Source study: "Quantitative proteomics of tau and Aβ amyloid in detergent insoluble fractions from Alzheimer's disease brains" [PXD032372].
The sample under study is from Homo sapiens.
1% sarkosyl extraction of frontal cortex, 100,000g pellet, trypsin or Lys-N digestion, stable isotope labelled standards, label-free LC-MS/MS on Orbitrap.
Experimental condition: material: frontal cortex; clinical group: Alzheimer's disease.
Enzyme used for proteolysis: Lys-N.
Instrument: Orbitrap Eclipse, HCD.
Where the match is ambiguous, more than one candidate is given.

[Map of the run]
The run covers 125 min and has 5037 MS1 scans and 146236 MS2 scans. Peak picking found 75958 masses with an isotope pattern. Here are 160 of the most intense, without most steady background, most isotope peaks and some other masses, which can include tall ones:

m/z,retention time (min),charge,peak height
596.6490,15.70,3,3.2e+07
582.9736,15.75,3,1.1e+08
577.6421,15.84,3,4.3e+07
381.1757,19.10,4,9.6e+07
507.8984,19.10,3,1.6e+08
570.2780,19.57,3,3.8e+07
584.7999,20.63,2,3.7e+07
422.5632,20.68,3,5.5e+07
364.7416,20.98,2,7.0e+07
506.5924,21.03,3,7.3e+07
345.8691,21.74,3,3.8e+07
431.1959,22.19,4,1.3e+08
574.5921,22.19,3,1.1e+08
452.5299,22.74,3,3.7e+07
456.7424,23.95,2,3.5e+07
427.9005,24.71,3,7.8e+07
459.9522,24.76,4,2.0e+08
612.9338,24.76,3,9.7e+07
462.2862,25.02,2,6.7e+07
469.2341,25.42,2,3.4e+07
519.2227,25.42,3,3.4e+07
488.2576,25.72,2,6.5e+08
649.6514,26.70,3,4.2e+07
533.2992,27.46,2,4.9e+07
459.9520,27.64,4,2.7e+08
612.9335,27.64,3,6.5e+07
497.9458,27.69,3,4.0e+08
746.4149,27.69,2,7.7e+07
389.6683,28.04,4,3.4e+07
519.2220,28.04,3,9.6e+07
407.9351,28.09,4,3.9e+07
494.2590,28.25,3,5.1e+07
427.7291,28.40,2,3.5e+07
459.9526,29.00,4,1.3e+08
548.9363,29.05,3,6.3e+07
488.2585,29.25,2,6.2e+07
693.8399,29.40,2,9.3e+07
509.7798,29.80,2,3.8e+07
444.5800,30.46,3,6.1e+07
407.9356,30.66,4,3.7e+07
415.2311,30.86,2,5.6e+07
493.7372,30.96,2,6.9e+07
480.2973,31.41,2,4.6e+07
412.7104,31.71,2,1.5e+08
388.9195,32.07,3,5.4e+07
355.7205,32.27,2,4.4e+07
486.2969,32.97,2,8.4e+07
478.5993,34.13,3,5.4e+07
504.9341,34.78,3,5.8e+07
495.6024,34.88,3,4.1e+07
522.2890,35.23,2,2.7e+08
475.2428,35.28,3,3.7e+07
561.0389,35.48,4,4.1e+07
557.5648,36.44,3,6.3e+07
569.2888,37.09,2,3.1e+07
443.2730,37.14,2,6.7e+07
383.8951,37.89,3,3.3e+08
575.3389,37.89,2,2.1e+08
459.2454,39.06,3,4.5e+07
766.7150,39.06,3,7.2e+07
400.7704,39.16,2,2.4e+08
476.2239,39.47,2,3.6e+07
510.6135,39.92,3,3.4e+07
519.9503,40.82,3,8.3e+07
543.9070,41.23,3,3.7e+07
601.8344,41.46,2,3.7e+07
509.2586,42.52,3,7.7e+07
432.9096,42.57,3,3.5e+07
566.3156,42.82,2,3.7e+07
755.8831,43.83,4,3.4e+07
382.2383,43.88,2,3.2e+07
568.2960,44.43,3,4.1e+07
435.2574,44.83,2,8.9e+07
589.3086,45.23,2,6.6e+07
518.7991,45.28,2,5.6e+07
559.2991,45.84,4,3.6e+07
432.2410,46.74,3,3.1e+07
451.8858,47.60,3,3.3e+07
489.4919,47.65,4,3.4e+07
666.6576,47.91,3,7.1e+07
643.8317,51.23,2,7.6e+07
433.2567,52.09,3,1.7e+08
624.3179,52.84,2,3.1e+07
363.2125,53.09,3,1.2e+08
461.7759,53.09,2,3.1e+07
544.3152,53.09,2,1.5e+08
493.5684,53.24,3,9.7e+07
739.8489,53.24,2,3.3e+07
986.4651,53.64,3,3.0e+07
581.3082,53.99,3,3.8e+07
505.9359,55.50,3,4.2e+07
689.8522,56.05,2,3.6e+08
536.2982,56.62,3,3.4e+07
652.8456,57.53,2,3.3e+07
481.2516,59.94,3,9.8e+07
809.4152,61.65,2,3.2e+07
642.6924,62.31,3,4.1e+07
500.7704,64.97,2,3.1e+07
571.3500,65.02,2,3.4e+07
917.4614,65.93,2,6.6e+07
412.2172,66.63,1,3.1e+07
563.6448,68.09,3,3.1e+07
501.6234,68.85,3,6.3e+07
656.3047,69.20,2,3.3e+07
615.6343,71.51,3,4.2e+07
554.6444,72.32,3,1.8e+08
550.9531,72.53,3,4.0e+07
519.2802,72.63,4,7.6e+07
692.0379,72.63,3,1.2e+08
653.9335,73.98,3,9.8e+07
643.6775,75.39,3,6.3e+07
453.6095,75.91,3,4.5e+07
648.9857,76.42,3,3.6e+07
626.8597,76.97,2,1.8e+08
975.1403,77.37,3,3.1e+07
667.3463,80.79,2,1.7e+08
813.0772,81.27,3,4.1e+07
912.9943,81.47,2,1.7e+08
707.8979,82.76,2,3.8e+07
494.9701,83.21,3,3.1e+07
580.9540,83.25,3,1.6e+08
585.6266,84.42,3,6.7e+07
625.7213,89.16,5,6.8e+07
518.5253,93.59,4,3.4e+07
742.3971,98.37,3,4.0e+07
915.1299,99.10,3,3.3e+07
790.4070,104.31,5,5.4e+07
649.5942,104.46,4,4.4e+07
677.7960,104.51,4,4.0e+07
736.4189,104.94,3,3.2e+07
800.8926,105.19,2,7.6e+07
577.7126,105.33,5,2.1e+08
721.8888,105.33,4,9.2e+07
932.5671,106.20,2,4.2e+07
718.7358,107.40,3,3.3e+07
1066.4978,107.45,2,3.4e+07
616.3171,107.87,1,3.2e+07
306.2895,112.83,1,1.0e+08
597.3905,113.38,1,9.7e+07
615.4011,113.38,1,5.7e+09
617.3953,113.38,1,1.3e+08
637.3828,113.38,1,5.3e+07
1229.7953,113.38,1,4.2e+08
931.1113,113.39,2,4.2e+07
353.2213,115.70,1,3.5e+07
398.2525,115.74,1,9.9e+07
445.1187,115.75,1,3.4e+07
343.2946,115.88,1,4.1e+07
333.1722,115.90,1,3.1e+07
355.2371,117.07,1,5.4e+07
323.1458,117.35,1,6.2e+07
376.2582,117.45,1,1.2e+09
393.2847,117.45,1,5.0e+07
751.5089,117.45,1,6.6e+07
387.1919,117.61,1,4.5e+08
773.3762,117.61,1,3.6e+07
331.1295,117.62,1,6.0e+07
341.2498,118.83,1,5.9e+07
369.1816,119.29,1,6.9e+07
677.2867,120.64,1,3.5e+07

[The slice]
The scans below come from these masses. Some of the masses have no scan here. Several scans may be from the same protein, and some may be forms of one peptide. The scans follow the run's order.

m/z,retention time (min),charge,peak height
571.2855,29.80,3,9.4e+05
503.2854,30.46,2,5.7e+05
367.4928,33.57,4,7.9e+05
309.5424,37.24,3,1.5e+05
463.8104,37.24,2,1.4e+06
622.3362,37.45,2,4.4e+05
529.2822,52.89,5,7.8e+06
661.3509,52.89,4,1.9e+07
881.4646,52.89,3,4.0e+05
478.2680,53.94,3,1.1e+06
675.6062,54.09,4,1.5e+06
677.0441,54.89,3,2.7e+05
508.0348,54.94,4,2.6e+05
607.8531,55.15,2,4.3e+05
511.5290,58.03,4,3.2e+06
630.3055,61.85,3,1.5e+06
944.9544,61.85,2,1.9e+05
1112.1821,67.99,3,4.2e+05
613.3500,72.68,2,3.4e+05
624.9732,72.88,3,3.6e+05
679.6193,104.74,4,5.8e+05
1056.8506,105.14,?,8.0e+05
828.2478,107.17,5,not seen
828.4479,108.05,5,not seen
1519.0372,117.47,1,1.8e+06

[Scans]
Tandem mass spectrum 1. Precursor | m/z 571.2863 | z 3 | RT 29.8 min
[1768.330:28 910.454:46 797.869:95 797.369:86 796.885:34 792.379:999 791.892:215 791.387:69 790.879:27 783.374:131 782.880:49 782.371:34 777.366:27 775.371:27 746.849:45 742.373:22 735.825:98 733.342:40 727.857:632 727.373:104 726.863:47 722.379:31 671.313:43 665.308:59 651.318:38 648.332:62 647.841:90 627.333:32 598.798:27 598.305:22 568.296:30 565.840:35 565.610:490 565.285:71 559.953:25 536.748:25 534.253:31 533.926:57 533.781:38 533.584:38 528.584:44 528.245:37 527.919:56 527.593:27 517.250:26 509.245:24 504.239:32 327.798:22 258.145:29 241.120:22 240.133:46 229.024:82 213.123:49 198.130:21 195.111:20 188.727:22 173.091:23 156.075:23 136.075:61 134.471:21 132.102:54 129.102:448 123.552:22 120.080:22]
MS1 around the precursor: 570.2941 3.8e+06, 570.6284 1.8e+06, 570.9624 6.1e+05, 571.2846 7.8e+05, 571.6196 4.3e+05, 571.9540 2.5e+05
Peak labels: [(132.102, "y1"), (722.379, "y6"), (910.454, "y8"), (533.781, "y9^2"), (598.305, "y10^2"), (647.841, "y11^2"), (727.857, "y12^2"), (792.379, "y13^2"), (528.584, "y13^3"), (258.145, "b2"), (517.250, "b4"), (790.879, "b13^2"), (783.374, "y13-18^2"), (240.133, "b2-18"), (241.120, "b2-17"), (665.308, "b11-17^2"), (746.849, "b12-17^2"), (782.371, "b13-17^2"), (565.285, "prec-18^3"), (565.610, "prec-17^3"), (173.091, "internal TA"), (136.075, "imm Y"), (782.880, "b13-17^2 iso1")]
Proposed sequence: KEC(cam)VERSTAREYAL
Confidence in the match: high, 99%

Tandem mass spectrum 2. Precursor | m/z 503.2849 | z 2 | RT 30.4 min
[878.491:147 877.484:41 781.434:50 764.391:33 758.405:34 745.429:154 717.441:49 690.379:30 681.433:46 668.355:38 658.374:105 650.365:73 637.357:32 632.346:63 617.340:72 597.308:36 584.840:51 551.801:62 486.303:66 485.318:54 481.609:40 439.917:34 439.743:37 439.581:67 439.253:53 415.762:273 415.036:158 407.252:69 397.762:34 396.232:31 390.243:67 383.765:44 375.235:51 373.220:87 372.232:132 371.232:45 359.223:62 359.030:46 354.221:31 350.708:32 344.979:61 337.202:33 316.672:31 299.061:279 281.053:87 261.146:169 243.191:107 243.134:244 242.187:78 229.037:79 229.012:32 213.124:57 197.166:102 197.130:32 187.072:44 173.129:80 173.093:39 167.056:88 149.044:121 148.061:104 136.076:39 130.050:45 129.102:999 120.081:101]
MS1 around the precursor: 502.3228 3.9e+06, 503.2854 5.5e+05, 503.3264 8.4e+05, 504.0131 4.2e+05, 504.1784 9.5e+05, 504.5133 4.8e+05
Peak labels: [(148.061, "y1"), (261.146, "y2"), (764.391, "y6"), (877.484, "y7"), (242.187, "b2"), (632.346, "b5"), (316.672, "b5^2"), (745.429, "b6"), (373.220, "b6^2"), (130.050, "y1-18"), (243.134, "y2-18"), (681.433, "b6-64")]
Proposed sequence: KIM(ox)KDILE
Confidence in the match: fairly high, 90%

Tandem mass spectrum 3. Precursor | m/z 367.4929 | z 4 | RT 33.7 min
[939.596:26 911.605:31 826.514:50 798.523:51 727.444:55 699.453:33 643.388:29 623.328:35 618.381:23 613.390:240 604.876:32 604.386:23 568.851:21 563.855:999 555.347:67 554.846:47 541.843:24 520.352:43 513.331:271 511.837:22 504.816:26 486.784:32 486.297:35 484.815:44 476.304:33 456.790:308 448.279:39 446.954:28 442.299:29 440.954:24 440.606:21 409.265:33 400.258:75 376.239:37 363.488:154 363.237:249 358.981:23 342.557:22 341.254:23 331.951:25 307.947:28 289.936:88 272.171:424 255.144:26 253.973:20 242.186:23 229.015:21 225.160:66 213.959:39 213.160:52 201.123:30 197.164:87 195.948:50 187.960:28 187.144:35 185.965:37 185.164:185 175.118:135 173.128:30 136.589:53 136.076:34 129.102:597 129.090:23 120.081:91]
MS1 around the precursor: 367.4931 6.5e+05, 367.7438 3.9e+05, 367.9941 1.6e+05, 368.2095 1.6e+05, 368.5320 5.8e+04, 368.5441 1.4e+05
Peak labels: [(175.118, "y1"), (272.171, "y2"), (136.589, "y2^2"), (643.388, "y6"), (456.790, "y8^2"), (513.331, "y9^2"), (342.557, "y9^3"), (563.855, "y10^2"), (376.239, "y10^3"), (613.390, "y11^2"), (409.265, "y11^3"), (446.954, "y12^3"), (242.186, "b2"), (341.254, "b3"), (442.299, "b4"), (911.605, "b8"), (484.815, "b9^2"), (255.144, "y2-17"), (448.279, "y8-17^2"), (504.816, "y9-17^2"), (554.846, "y10-18^2"), (555.347, "y10-17^2"), (604.386, "y11-18^2"), (604.876, "y11-17^2"), (225.160, "b2-17"), (476.304, "b9-17^2"), (363.237, "prec-17^4"), (173.128, "internal VT-28"), (185.164, "internal LV-28"), (201.123, "internal VT"), (213.160, "internal LV"), (363.488, "prec-17^4 iso1")]
Proposed sequence: KLVTIIRSGVKPR
Confidence in the match: high, 99%

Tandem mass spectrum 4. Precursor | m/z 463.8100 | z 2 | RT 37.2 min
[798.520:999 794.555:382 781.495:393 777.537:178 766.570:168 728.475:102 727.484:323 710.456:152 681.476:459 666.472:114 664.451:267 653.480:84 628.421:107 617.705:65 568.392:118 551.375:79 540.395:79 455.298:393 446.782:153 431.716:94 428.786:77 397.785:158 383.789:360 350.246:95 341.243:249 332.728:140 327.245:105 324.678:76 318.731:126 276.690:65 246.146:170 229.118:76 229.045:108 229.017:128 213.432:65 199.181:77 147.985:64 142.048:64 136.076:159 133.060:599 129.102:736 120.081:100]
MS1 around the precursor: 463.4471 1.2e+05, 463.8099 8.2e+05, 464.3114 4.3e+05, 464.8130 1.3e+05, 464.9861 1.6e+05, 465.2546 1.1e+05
Peak labels: [(133.060, "y1"), (246.146, "y2"), (628.421, "y5"), (727.484, "y6"), (798.520, "y7"), (568.392, "b5"), (681.476, "b6"), (341.243, "b6^2"), (794.555, "b7"), (397.785, "b7^2"), (229.118, "y2-17"), (710.456, "y6-17"), (781.495, "y7-17"), (551.375, "b5-17"), (664.451, "b6-17"), (332.728, "b6-17^2"), (777.537, "b7-17"), (540.395, "a5"), (653.480, "a6"), (766.570, "a7"), (455.298, "prec-17^2")]
Proposed sequence: KAVRILLN
Confidence in the match: high, 99%

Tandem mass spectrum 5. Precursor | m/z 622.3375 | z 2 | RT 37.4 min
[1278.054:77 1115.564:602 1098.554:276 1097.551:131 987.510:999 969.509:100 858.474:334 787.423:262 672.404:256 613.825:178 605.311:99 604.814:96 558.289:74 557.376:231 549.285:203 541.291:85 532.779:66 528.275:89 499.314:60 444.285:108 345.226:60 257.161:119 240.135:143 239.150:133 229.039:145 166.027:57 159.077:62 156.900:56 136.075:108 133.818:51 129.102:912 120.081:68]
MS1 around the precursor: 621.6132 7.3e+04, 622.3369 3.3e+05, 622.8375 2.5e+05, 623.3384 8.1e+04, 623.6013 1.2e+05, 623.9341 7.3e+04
Peak labels: [(345.226, "y3"), (444.285, "y4"), (557.376, "y5"), (672.404, "y6"), (787.423, "y7"), (858.474, "y8"), (987.510, "y9"), (1115.564, "y10"), (558.289, "y10^2"), (257.161, "b2"), (528.275, "b9^2"), (969.509, "y9-18"), (1097.551, "y10-18"), (1098.554, "y10-17"), (549.285, "y10-18^2"), (239.150, "b2-18"), (240.135, "b2-17"), (613.825, "prec-17^2")]
Proposed sequence: KQEADDIVRVA
Confidence in the match: high, 99%

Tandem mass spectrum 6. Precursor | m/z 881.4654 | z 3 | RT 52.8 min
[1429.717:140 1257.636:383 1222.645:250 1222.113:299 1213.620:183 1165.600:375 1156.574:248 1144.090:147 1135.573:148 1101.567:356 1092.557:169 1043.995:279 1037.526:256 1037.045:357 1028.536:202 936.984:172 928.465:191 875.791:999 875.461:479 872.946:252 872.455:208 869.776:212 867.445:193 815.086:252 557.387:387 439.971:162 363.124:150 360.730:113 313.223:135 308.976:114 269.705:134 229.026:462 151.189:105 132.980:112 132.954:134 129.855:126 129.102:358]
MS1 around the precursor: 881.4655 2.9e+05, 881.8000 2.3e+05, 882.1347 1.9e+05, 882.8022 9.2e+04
Peak labels: [(557.387, "y4"), (872.455, "y15^2"), (936.984, "y16^2"), (1037.045, "y18^2"), (1165.600, "y20^2"), (1222.113, "y21^2"), (815.086, "y21^3"), (1257.636, "y22^2"), (313.223, "b3"), (1156.574, "b10"), (928.465, "y16-17^2"), (1028.536, "y18-17^2"), (1092.557, "y19-17^2"), (1213.620, "y21-17^2"), (875.461, "prec-18^3"), (875.791, "prec-17^3")]
Proposed sequence: KAIEQSIEQEEGLNRSSADLRIR
Confidence in the match: fairly high, 90%

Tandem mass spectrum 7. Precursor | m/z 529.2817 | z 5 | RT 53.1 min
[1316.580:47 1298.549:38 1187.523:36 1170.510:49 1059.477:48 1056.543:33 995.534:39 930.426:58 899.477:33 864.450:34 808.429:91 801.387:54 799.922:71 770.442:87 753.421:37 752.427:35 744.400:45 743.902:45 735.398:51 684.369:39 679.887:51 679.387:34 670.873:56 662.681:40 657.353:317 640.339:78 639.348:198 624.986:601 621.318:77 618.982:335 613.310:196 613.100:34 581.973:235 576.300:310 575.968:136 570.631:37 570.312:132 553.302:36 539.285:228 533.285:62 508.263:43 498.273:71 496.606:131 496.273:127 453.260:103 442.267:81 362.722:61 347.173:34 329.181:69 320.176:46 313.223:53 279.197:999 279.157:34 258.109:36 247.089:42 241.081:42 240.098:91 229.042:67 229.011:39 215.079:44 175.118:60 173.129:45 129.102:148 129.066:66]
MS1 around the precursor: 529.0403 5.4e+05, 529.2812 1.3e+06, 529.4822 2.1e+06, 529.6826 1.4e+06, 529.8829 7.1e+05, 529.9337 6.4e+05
Peak labels: [(175.118, "y1"), (279.197, "y4^2"), (679.387, "y12^2"), (453.260, "y12^3"), (743.902, "y13^2"), (496.273, "y13^3"), (808.429, "y14^2"), (539.285, "y14^3"), (581.973, "y15^3"), (624.986, "y16^3"), (662.681, "y17^3"), (313.223, "b3"), (442.267, "b4"), (657.353, "b6"), (329.181, "b6^2"), (770.442, "b7"), (899.477, "b8"), (575.968, "b15^3"), (670.873, "y12-17^2"), (735.398, "y13-17^2"), (799.922, "y14-17^2"), (553.302, "b5-17"), (639.348, "b6-18"), (320.176, "b6-18^2"), (752.427, "b7-18"), (753.421, "b7-17"), (240.098, "internal EQ-18"), (258.109, "internal EQ"), (496.606, "y13^3 iso1"), (679.887, "y12^2 iso1"), (744.400, "y13^2 iso1")]
Proposed sequence: KAIEQSIEQEEGLNRSSADLRIR
Confidence in the match: high, 99%

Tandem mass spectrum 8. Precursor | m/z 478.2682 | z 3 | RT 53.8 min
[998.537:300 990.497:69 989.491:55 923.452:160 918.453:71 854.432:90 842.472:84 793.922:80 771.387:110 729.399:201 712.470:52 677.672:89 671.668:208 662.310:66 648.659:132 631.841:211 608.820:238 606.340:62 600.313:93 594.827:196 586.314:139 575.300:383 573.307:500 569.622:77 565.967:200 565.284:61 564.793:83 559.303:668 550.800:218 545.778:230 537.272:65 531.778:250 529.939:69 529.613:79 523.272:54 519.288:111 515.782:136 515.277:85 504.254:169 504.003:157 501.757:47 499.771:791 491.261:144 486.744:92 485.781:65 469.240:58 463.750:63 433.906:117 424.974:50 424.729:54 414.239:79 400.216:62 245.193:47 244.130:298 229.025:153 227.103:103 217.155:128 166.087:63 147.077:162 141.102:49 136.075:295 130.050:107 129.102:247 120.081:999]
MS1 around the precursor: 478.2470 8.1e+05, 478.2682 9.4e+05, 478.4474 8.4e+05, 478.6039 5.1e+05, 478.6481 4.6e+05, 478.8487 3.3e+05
Peak labels: [(217.155, "y2"), (414.239, "b8^2"), (998.537, "b10"), (499.771, "b10^2"), (573.307, "b11^2"), (608.820, "b12^2"), (491.261, "b10-17^2"), (564.793, "b11-17^2"), (600.313, "b12-17^2"), (120.081, "imm F")]
Proposed sequence: KVGRTIGDGNFAVV
Confidence in the match: fairly high, 90%

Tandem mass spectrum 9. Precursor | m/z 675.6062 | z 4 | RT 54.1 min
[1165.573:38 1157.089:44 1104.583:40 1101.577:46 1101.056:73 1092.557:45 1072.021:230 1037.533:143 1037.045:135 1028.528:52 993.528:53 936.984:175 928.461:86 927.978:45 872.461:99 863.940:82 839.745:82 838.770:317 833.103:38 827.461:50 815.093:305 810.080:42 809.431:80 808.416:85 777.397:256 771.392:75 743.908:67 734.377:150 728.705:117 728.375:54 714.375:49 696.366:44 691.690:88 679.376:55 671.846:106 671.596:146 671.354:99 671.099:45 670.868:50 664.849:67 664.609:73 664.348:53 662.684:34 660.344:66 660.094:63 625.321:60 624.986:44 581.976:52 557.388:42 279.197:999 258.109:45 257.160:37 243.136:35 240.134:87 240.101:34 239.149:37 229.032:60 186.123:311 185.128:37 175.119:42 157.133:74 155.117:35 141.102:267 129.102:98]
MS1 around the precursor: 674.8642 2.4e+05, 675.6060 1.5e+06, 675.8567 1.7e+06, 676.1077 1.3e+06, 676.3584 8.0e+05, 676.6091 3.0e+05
Peak labels: [(175.119, "y1"), (557.388, "y4"), (279.197, "y4^2"), (679.376, "y12^2"), (743.908, "y13^2"), (808.416, "y14^2"), (872.461, "y15^2"), (581.976, "y15^3"), (936.984, "y16^2"), (624.986, "y16^3"), (993.528, "y17^2"), (662.684, "y17^3"), (1037.045, "y18^2"), (691.690, "y18^3"), (1101.056, "y19^2"), (734.377, "y19^3"), (1165.573, "y20^2"), (777.397, "y20^3"), (815.093, "y21^3"), (838.770, "y22^3"), (257.160, "b2"), (714.375, "b6"), (827.461, "b7"), (1072.021, "b19^2"), (670.868, "y12-17^2"), (863.940, "y15-17^2"), (927.978, "y16-18^2"), (928.461, "y16-17^2"), (1028.528, "y18-17^2"), (1092.557, "y19-17^2"), (1157.089, "y20-17^2"), (239.149, "b2-18"), (240.134, "b2-17"), (696.366, "b6-18"), (671.099, "prec-18^4"), (671.354, "prec-17^4"), (157.133, "internal AI-28"), (185.128, "internal AI"), (243.136, "internal IE"), (258.109, "internal EQ"), (625.321, "y16^3 iso1")]
Proposed sequence: K(cam)AIEQSIEQEEGLNRSSADLRIR
Confidence in the match: low, 50%
Alternatives: (cam)-KAIEQSIEQEEGLNRSSADLRIR - low, 40%
The doubt is over which residue is modified.

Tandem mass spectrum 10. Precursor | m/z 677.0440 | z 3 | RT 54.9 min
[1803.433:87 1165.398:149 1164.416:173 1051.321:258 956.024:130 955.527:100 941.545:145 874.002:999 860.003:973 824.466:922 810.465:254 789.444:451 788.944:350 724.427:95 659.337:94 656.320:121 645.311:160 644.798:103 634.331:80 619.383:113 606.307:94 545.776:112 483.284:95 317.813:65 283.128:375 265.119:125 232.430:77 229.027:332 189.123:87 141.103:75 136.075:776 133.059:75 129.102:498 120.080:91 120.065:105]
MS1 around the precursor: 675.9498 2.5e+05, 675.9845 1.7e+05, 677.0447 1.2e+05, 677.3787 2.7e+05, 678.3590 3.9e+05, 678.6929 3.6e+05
Peak labels: [(120.065, "y1"), (283.128, "y2"), (724.427, "b12^2"), (788.944, "b13^2"), (824.466, "b14^2"), (874.002, "b15^2"), (955.527, "b16^2"), (265.119, "y2-18"), (136.075, "imm Y"), (789.444, "b13^2 iso1"), (956.024, "b16^2 iso1")]
Proposed sequence: KRNELVIRVQPNEAVYT
Confidence in the match: fairly high, 90%

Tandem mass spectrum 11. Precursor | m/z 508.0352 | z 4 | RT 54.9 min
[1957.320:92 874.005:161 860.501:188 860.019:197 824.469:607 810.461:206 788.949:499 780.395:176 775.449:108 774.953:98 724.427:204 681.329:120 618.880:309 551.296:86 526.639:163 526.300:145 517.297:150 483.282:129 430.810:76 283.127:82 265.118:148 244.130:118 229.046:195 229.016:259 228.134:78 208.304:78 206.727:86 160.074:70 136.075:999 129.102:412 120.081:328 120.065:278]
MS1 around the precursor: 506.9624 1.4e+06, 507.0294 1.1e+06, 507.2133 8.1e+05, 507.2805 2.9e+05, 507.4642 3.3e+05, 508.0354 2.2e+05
The same neutral mass as scan 10, in a different charge state and at about the same time. The peaks in common include scan 10's b12^2, b13^2, b14^2, b15^2, y1 and y2.
Peak labels: [(120.065, "y1"), (283.127, "y2"), (618.880, "b10^2"), (724.427, "b12^2"), (483.282, "b12^3"), (788.949, "b13^2"), (526.300, "b13^3"), (824.469, "b14^2"), (874.005, "b15^2"), (265.118, "y2-18"), (228.134, "internal VQ"), (136.075, "imm Y"), (526.639, "b13^3 iso1")]
Proposed sequence: KRNELVIRVQPNEAVYT
Confidence in the match: fairly high, 90%

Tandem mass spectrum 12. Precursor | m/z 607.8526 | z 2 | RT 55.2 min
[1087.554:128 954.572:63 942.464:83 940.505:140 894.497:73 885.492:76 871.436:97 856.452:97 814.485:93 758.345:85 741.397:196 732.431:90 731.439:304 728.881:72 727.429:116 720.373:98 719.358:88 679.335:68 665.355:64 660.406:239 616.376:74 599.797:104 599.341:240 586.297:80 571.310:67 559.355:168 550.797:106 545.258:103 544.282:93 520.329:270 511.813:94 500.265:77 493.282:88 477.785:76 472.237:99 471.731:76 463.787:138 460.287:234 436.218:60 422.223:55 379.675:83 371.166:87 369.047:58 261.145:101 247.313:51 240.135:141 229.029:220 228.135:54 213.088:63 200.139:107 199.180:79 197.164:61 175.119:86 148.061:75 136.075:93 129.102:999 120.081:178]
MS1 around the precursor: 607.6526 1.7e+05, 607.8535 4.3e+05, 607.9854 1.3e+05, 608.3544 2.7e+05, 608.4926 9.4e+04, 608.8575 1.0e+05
Peak labels: [(148.061, "y1"), (261.145, "y2"), (616.376, "y5"), (500.265, "b4"), (599.341, "b5"), (727.429, "b6"), (954.572, "b8"), (477.785, "b8^2"), (240.135, "b2-18")]
Proposed sequence: KELEVKNLLE
Confidence in the match: fairly high, 90%

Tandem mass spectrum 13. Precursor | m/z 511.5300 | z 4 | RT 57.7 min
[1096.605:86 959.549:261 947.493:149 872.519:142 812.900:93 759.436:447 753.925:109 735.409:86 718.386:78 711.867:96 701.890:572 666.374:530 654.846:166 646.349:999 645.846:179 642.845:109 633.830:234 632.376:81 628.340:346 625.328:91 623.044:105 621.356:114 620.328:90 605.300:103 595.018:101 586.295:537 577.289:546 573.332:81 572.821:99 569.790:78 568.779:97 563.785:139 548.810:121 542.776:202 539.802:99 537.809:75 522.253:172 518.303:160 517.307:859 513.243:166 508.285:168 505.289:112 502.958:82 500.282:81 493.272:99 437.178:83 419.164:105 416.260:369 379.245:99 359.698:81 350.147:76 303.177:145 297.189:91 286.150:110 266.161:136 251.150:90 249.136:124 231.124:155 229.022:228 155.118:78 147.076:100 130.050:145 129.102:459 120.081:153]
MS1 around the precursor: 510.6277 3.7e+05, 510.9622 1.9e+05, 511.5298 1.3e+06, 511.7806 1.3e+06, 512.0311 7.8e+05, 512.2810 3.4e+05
Peak labels: [(147.076, "y1"), (303.177, "y2"), (416.260, "y3"), (517.307, "y4"), (646.349, "y5"), (759.436, "y6"), (872.519, "y7"), (959.549, "y8"), (1096.605, "y9"), (548.810, "y9^2"), (654.846, "y11^2"), (711.867, "y12^2"), (266.161, "b2"), (379.245, "b3"), (508.285, "b4"), (735.409, "b6"), (947.493, "b8"), (542.776, "b9^2"), (586.295, "b10^2"), (642.845, "b11^2"), (130.050, "y1-17"), (286.150, "y2-17"), (500.282, "y4-17"), (628.340, "y5-18"), (539.802, "y9-18^2"), (645.846, "y11-18^2"), (249.136, "b2-17"), (718.386, "b6-17"), (359.698, "b6-17^2"), (577.289, "b10-18^2"), (633.830, "b11-18^2"), (251.150, "internal HL"), (350.147, "internal PDH"), (437.178, "internal PDHS"), (493.272, "internal HLEI")]
Proposed sequence: KHLEINPDHSIIETLRQ
Confidence in the match: high, 99%

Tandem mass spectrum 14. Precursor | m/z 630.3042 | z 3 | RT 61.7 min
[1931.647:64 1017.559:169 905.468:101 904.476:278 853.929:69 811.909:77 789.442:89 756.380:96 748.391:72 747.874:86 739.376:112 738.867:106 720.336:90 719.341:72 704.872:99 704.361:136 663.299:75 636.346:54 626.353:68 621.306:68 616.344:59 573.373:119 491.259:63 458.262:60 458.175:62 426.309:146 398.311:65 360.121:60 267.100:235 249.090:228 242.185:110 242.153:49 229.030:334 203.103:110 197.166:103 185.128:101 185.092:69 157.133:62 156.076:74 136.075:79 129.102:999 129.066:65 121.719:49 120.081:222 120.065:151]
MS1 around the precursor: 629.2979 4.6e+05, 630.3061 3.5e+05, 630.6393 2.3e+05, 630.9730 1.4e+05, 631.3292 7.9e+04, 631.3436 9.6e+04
Peak labels: [(120.065, "y1"), (267.100, "y2"), (242.185, "b2"), (426.309, "b4"), (573.373, "b5"), (789.442, "b7"), (904.476, "b8"), (1017.559, "b9"), (704.361, "b12^2"), (747.874, "b13^2"), (811.909, "b14^2"), (203.103, "y2-64"), (249.090, "y2-18"), (738.867, "b13-18^2"), (398.311, "a4"), (157.133, "internal LA-28"), (185.128, "internal LA"), (120.081, "imm F"), (739.376, "b13-18^2 iso1")]
Proposed sequence: KLAIFTDDIKM(ox)DSQM(ox)T
Confidence in the match: high, 99%

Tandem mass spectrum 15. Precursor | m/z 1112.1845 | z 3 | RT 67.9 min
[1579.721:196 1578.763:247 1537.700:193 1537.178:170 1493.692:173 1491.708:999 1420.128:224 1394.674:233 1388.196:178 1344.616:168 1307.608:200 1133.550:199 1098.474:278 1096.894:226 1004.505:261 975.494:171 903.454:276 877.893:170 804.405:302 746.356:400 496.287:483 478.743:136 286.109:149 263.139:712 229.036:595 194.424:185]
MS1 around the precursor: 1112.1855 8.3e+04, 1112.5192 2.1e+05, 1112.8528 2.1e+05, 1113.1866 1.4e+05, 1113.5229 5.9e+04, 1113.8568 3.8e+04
Peak labels: [(263.139, "y2"), (804.405, "y7"), (903.454, "y8"), (1004.505, "y9"), (1133.550, "y10"), (1307.608, "y12"), (1394.674, "y13"), (1491.708, "y14"), (746.356, "y14^2"), (1578.763, "y15"), (1420.128, "y26^2"), (496.287, "b5")]
Proposed sequence: KAQPAPPELNSESEDYSPSSSETVRSPNSPF
Confidence in the match: fairly high, 90%

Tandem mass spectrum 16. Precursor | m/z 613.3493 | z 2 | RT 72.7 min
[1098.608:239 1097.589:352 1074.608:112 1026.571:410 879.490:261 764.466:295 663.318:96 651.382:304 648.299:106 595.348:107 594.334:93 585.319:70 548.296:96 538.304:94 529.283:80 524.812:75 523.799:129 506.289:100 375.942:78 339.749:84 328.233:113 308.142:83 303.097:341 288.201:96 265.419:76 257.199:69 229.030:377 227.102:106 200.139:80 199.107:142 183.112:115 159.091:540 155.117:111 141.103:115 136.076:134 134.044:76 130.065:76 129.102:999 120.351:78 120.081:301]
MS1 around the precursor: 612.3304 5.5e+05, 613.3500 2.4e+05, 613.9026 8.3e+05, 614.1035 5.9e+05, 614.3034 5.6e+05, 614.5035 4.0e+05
Peak labels: [(288.201, "y2"), (651.382, "y5"), (764.466, "y6"), (879.490, "y7"), (1026.571, "y8"), (1097.589, "y9"), (200.139, "b2"), (183.112, "b2-17"), (120.081, "imm F"), (136.076, "imm Y")]
Proposed sequence: KAFDITYVRL
Confidence in the match: high, 99%

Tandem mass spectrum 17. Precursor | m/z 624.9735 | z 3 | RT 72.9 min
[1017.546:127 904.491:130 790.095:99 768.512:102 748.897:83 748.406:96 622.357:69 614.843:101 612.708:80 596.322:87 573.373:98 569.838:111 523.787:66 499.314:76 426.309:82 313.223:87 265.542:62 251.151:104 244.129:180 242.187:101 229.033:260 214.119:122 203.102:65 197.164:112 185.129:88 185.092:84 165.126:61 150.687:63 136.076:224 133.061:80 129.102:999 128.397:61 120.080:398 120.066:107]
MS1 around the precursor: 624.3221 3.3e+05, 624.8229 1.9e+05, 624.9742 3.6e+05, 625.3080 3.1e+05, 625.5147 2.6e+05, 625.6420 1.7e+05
Compared with scan 14, this peptide measures about 15.99 Da lighter. The peaks in common include that scan's b2, b4, b5, b8, b9 and y1.
Peak labels: [(120.066, "y1"), (242.187, "b2"), (313.223, "b3"), (426.309, "b4"), (573.373, "b5"), (904.491, "b8"), (1017.546, "b9"), (120.080, "imm F")]
Proposed sequence: KLAIFTDDIKM(ox)DSQMT
Confidence in the match: low, 50%
Alternatives: KLAIFTDDIKMDSQM(ox)T - very low, 35%
The doubt is over which residue is modified.

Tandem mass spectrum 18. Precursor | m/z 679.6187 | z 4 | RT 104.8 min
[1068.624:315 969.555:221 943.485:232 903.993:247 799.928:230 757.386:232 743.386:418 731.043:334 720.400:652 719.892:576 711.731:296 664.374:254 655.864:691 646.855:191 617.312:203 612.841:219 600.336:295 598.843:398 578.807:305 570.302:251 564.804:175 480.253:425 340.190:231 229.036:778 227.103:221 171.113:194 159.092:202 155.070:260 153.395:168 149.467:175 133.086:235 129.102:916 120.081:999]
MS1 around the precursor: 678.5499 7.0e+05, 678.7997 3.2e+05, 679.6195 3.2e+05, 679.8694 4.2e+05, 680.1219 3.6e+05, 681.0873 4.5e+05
Peak labels: [(129.102, "b2^2"), (578.807, "b10^2"), (743.386, "b13^2"), (799.928, "b14^2"), (943.485, "b17^2"), (171.113, "b3-17^2"), (120.081, "imm F")]
Proposed sequence: KKTAHSFEQVLTDITDAIKLDSGVV
Confidence in the match: low, 60%

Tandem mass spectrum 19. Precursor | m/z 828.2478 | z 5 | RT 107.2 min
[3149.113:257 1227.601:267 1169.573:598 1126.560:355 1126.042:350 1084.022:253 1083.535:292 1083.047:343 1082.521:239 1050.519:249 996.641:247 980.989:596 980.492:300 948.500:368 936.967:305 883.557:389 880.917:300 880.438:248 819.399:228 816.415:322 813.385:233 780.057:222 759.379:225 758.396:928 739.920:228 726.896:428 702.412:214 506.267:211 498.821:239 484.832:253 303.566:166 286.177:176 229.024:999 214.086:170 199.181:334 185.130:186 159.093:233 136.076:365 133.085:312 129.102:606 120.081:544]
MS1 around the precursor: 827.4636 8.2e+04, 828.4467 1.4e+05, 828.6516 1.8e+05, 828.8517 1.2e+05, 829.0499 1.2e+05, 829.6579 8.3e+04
Peak labels: [(758.396, "y12^2"), (880.438, "y14^2"), (936.967, "y15^2"), (980.492, "y16^2"), (1082.521, "y18^2"), (1126.042, "y19^2"), (1169.573, "y20^2"), (780.057, "y20^3"), (883.557, "b8"), (996.641, "b9"), (498.821, "b9^2"), (286.177, "internal TAL"), (120.081, "imm F"), (136.076, "imm Y"), (980.989, "y16^2 iso1")]
Proposed sequence: KSVKDLVILLYETALLSSGFSLEDPQTHANRIYRM(ox)I
Confidence in the match: fairly high, 90%

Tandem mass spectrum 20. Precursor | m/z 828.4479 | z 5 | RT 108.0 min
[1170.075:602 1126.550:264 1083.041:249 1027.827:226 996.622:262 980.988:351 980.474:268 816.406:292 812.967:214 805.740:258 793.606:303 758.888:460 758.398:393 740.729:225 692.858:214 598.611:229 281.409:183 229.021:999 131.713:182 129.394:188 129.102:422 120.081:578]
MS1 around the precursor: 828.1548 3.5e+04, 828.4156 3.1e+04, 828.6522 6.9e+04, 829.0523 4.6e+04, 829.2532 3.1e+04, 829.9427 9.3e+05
Peak labels: [(758.888, "y12^2"), (816.406, "y13^2"), (980.988, "y16^2"), (1083.041, "y18^2"), (1126.550, "y19^2"), (1170.075, "y20^2"), (120.081, "imm F")]
Proposed sequence: KSVKDLVILLYETALLSSGFSLEDPQTHAN(deam)RIYRM(ox)I
Confidence in the match: low, 45%
Alternatives: KSVKDLVILLYETALLSSGFSLEDPQ(deam)THANRIYRM(ox)I - very low, 15%
The doubt is over which residue is modified.

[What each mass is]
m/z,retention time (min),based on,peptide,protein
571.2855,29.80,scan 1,KEC(cam)VERSTAREYAL,DCLK1
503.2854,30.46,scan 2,KIM(ox)KDILE,HSP90AA1
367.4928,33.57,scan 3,KLVTIIRSGVKPR,DCLK1 (or a close relative)
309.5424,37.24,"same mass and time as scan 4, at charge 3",KAVRILLN,DCLK1 (or a close relative)
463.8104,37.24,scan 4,KAVRILLN,DCLK1 (or a close relative)
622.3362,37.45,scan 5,KQEADDIVRVA,LAMC1
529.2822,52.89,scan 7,KAIEQSIEQEEGLNRSSADLRIR,STX1B
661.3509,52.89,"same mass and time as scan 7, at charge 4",KAIEQSIEQEEGLNRSSADLRIR,STX1B
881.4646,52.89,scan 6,KAIEQSIEQEEGLNRSSADLRIR,STX1B
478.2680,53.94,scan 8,KVGRTIGDGNFAVV,DCLK1
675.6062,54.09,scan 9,K(cam)AIEQSIEQEEGLNRSSADLRIR (site uncertain),STX1B
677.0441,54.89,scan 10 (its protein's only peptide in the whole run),KRNELVIRVQPNEAVYT,G6PD (rests on one peptide)
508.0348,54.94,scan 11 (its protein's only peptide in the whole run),KRNELVIRVQPNEAVYT,G6PD (rests on one peptide)
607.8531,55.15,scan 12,KELEVKNLLE,LAMC1
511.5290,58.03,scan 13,KHLEINPDHSIIETLRQ,HSP90AA1
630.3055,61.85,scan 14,KLAIFTDDIKM(ox)DSQM(ox)T,STX1B
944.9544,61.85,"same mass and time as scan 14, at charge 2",KLAIFTDDIKM(ox)DSQM(ox)T,STX1B
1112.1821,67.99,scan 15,KAQPAPPELNSESEDYSPSSSETVRSPNSPF,DCLK1
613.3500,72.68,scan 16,KAFDITYVRL,LAMC1
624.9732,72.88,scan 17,KLAIFTDDIKM(ox)DSQMT (site uncertain),STX1B
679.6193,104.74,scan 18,KKTAHSFEQVLTDITDAIKLDSGVV (uncertain),"DCLK1, if the peptide is right"
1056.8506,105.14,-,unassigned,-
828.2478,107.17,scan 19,KSVKDLVILLYETALLSSGFSLEDPQTHANRIYRM(ox)I,HSP90AA1
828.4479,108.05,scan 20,KSVKDLVILLYETALLSSGFSLEDPQTHAN(deam)RIYRM(ox)I (only a guess),"HSP90AA1, if the peptide is right"
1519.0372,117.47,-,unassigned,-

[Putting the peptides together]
- Scans 1, 3, 4, 8 and 15: 5 peptides of Serine/threonine-protein kinase DCLK1 (DCLK1, O15075). These scans cover residues 186-206, 391-418 and 710-740 of its 740 residues. 2 of the peptides could also come from a close relative. Scan 18 may belong here too.
- Scans 2, 13 and 19: 3 peptides of Heat shock protein HSP 90-alpha (HSP90AA1, P07900). These scans cover residues 573-580, 632-648 and 657-692 of its 732 residues. Scan 20 may belong here too.
- Scans 5, 12 and 16: 3 peptides of Laminin subunit gamma-1 (LAMC1, P11047). These scans cover residues 141-150, 1191-1201 and 1317-1326 of its 1609 residues.
- Scans 6, 7, 9, 14 and 17: 2 peptides of Syntaxin-1B (STX1B, P61266). These scans cover residues 93-115 and 172-187 of its 288 residues.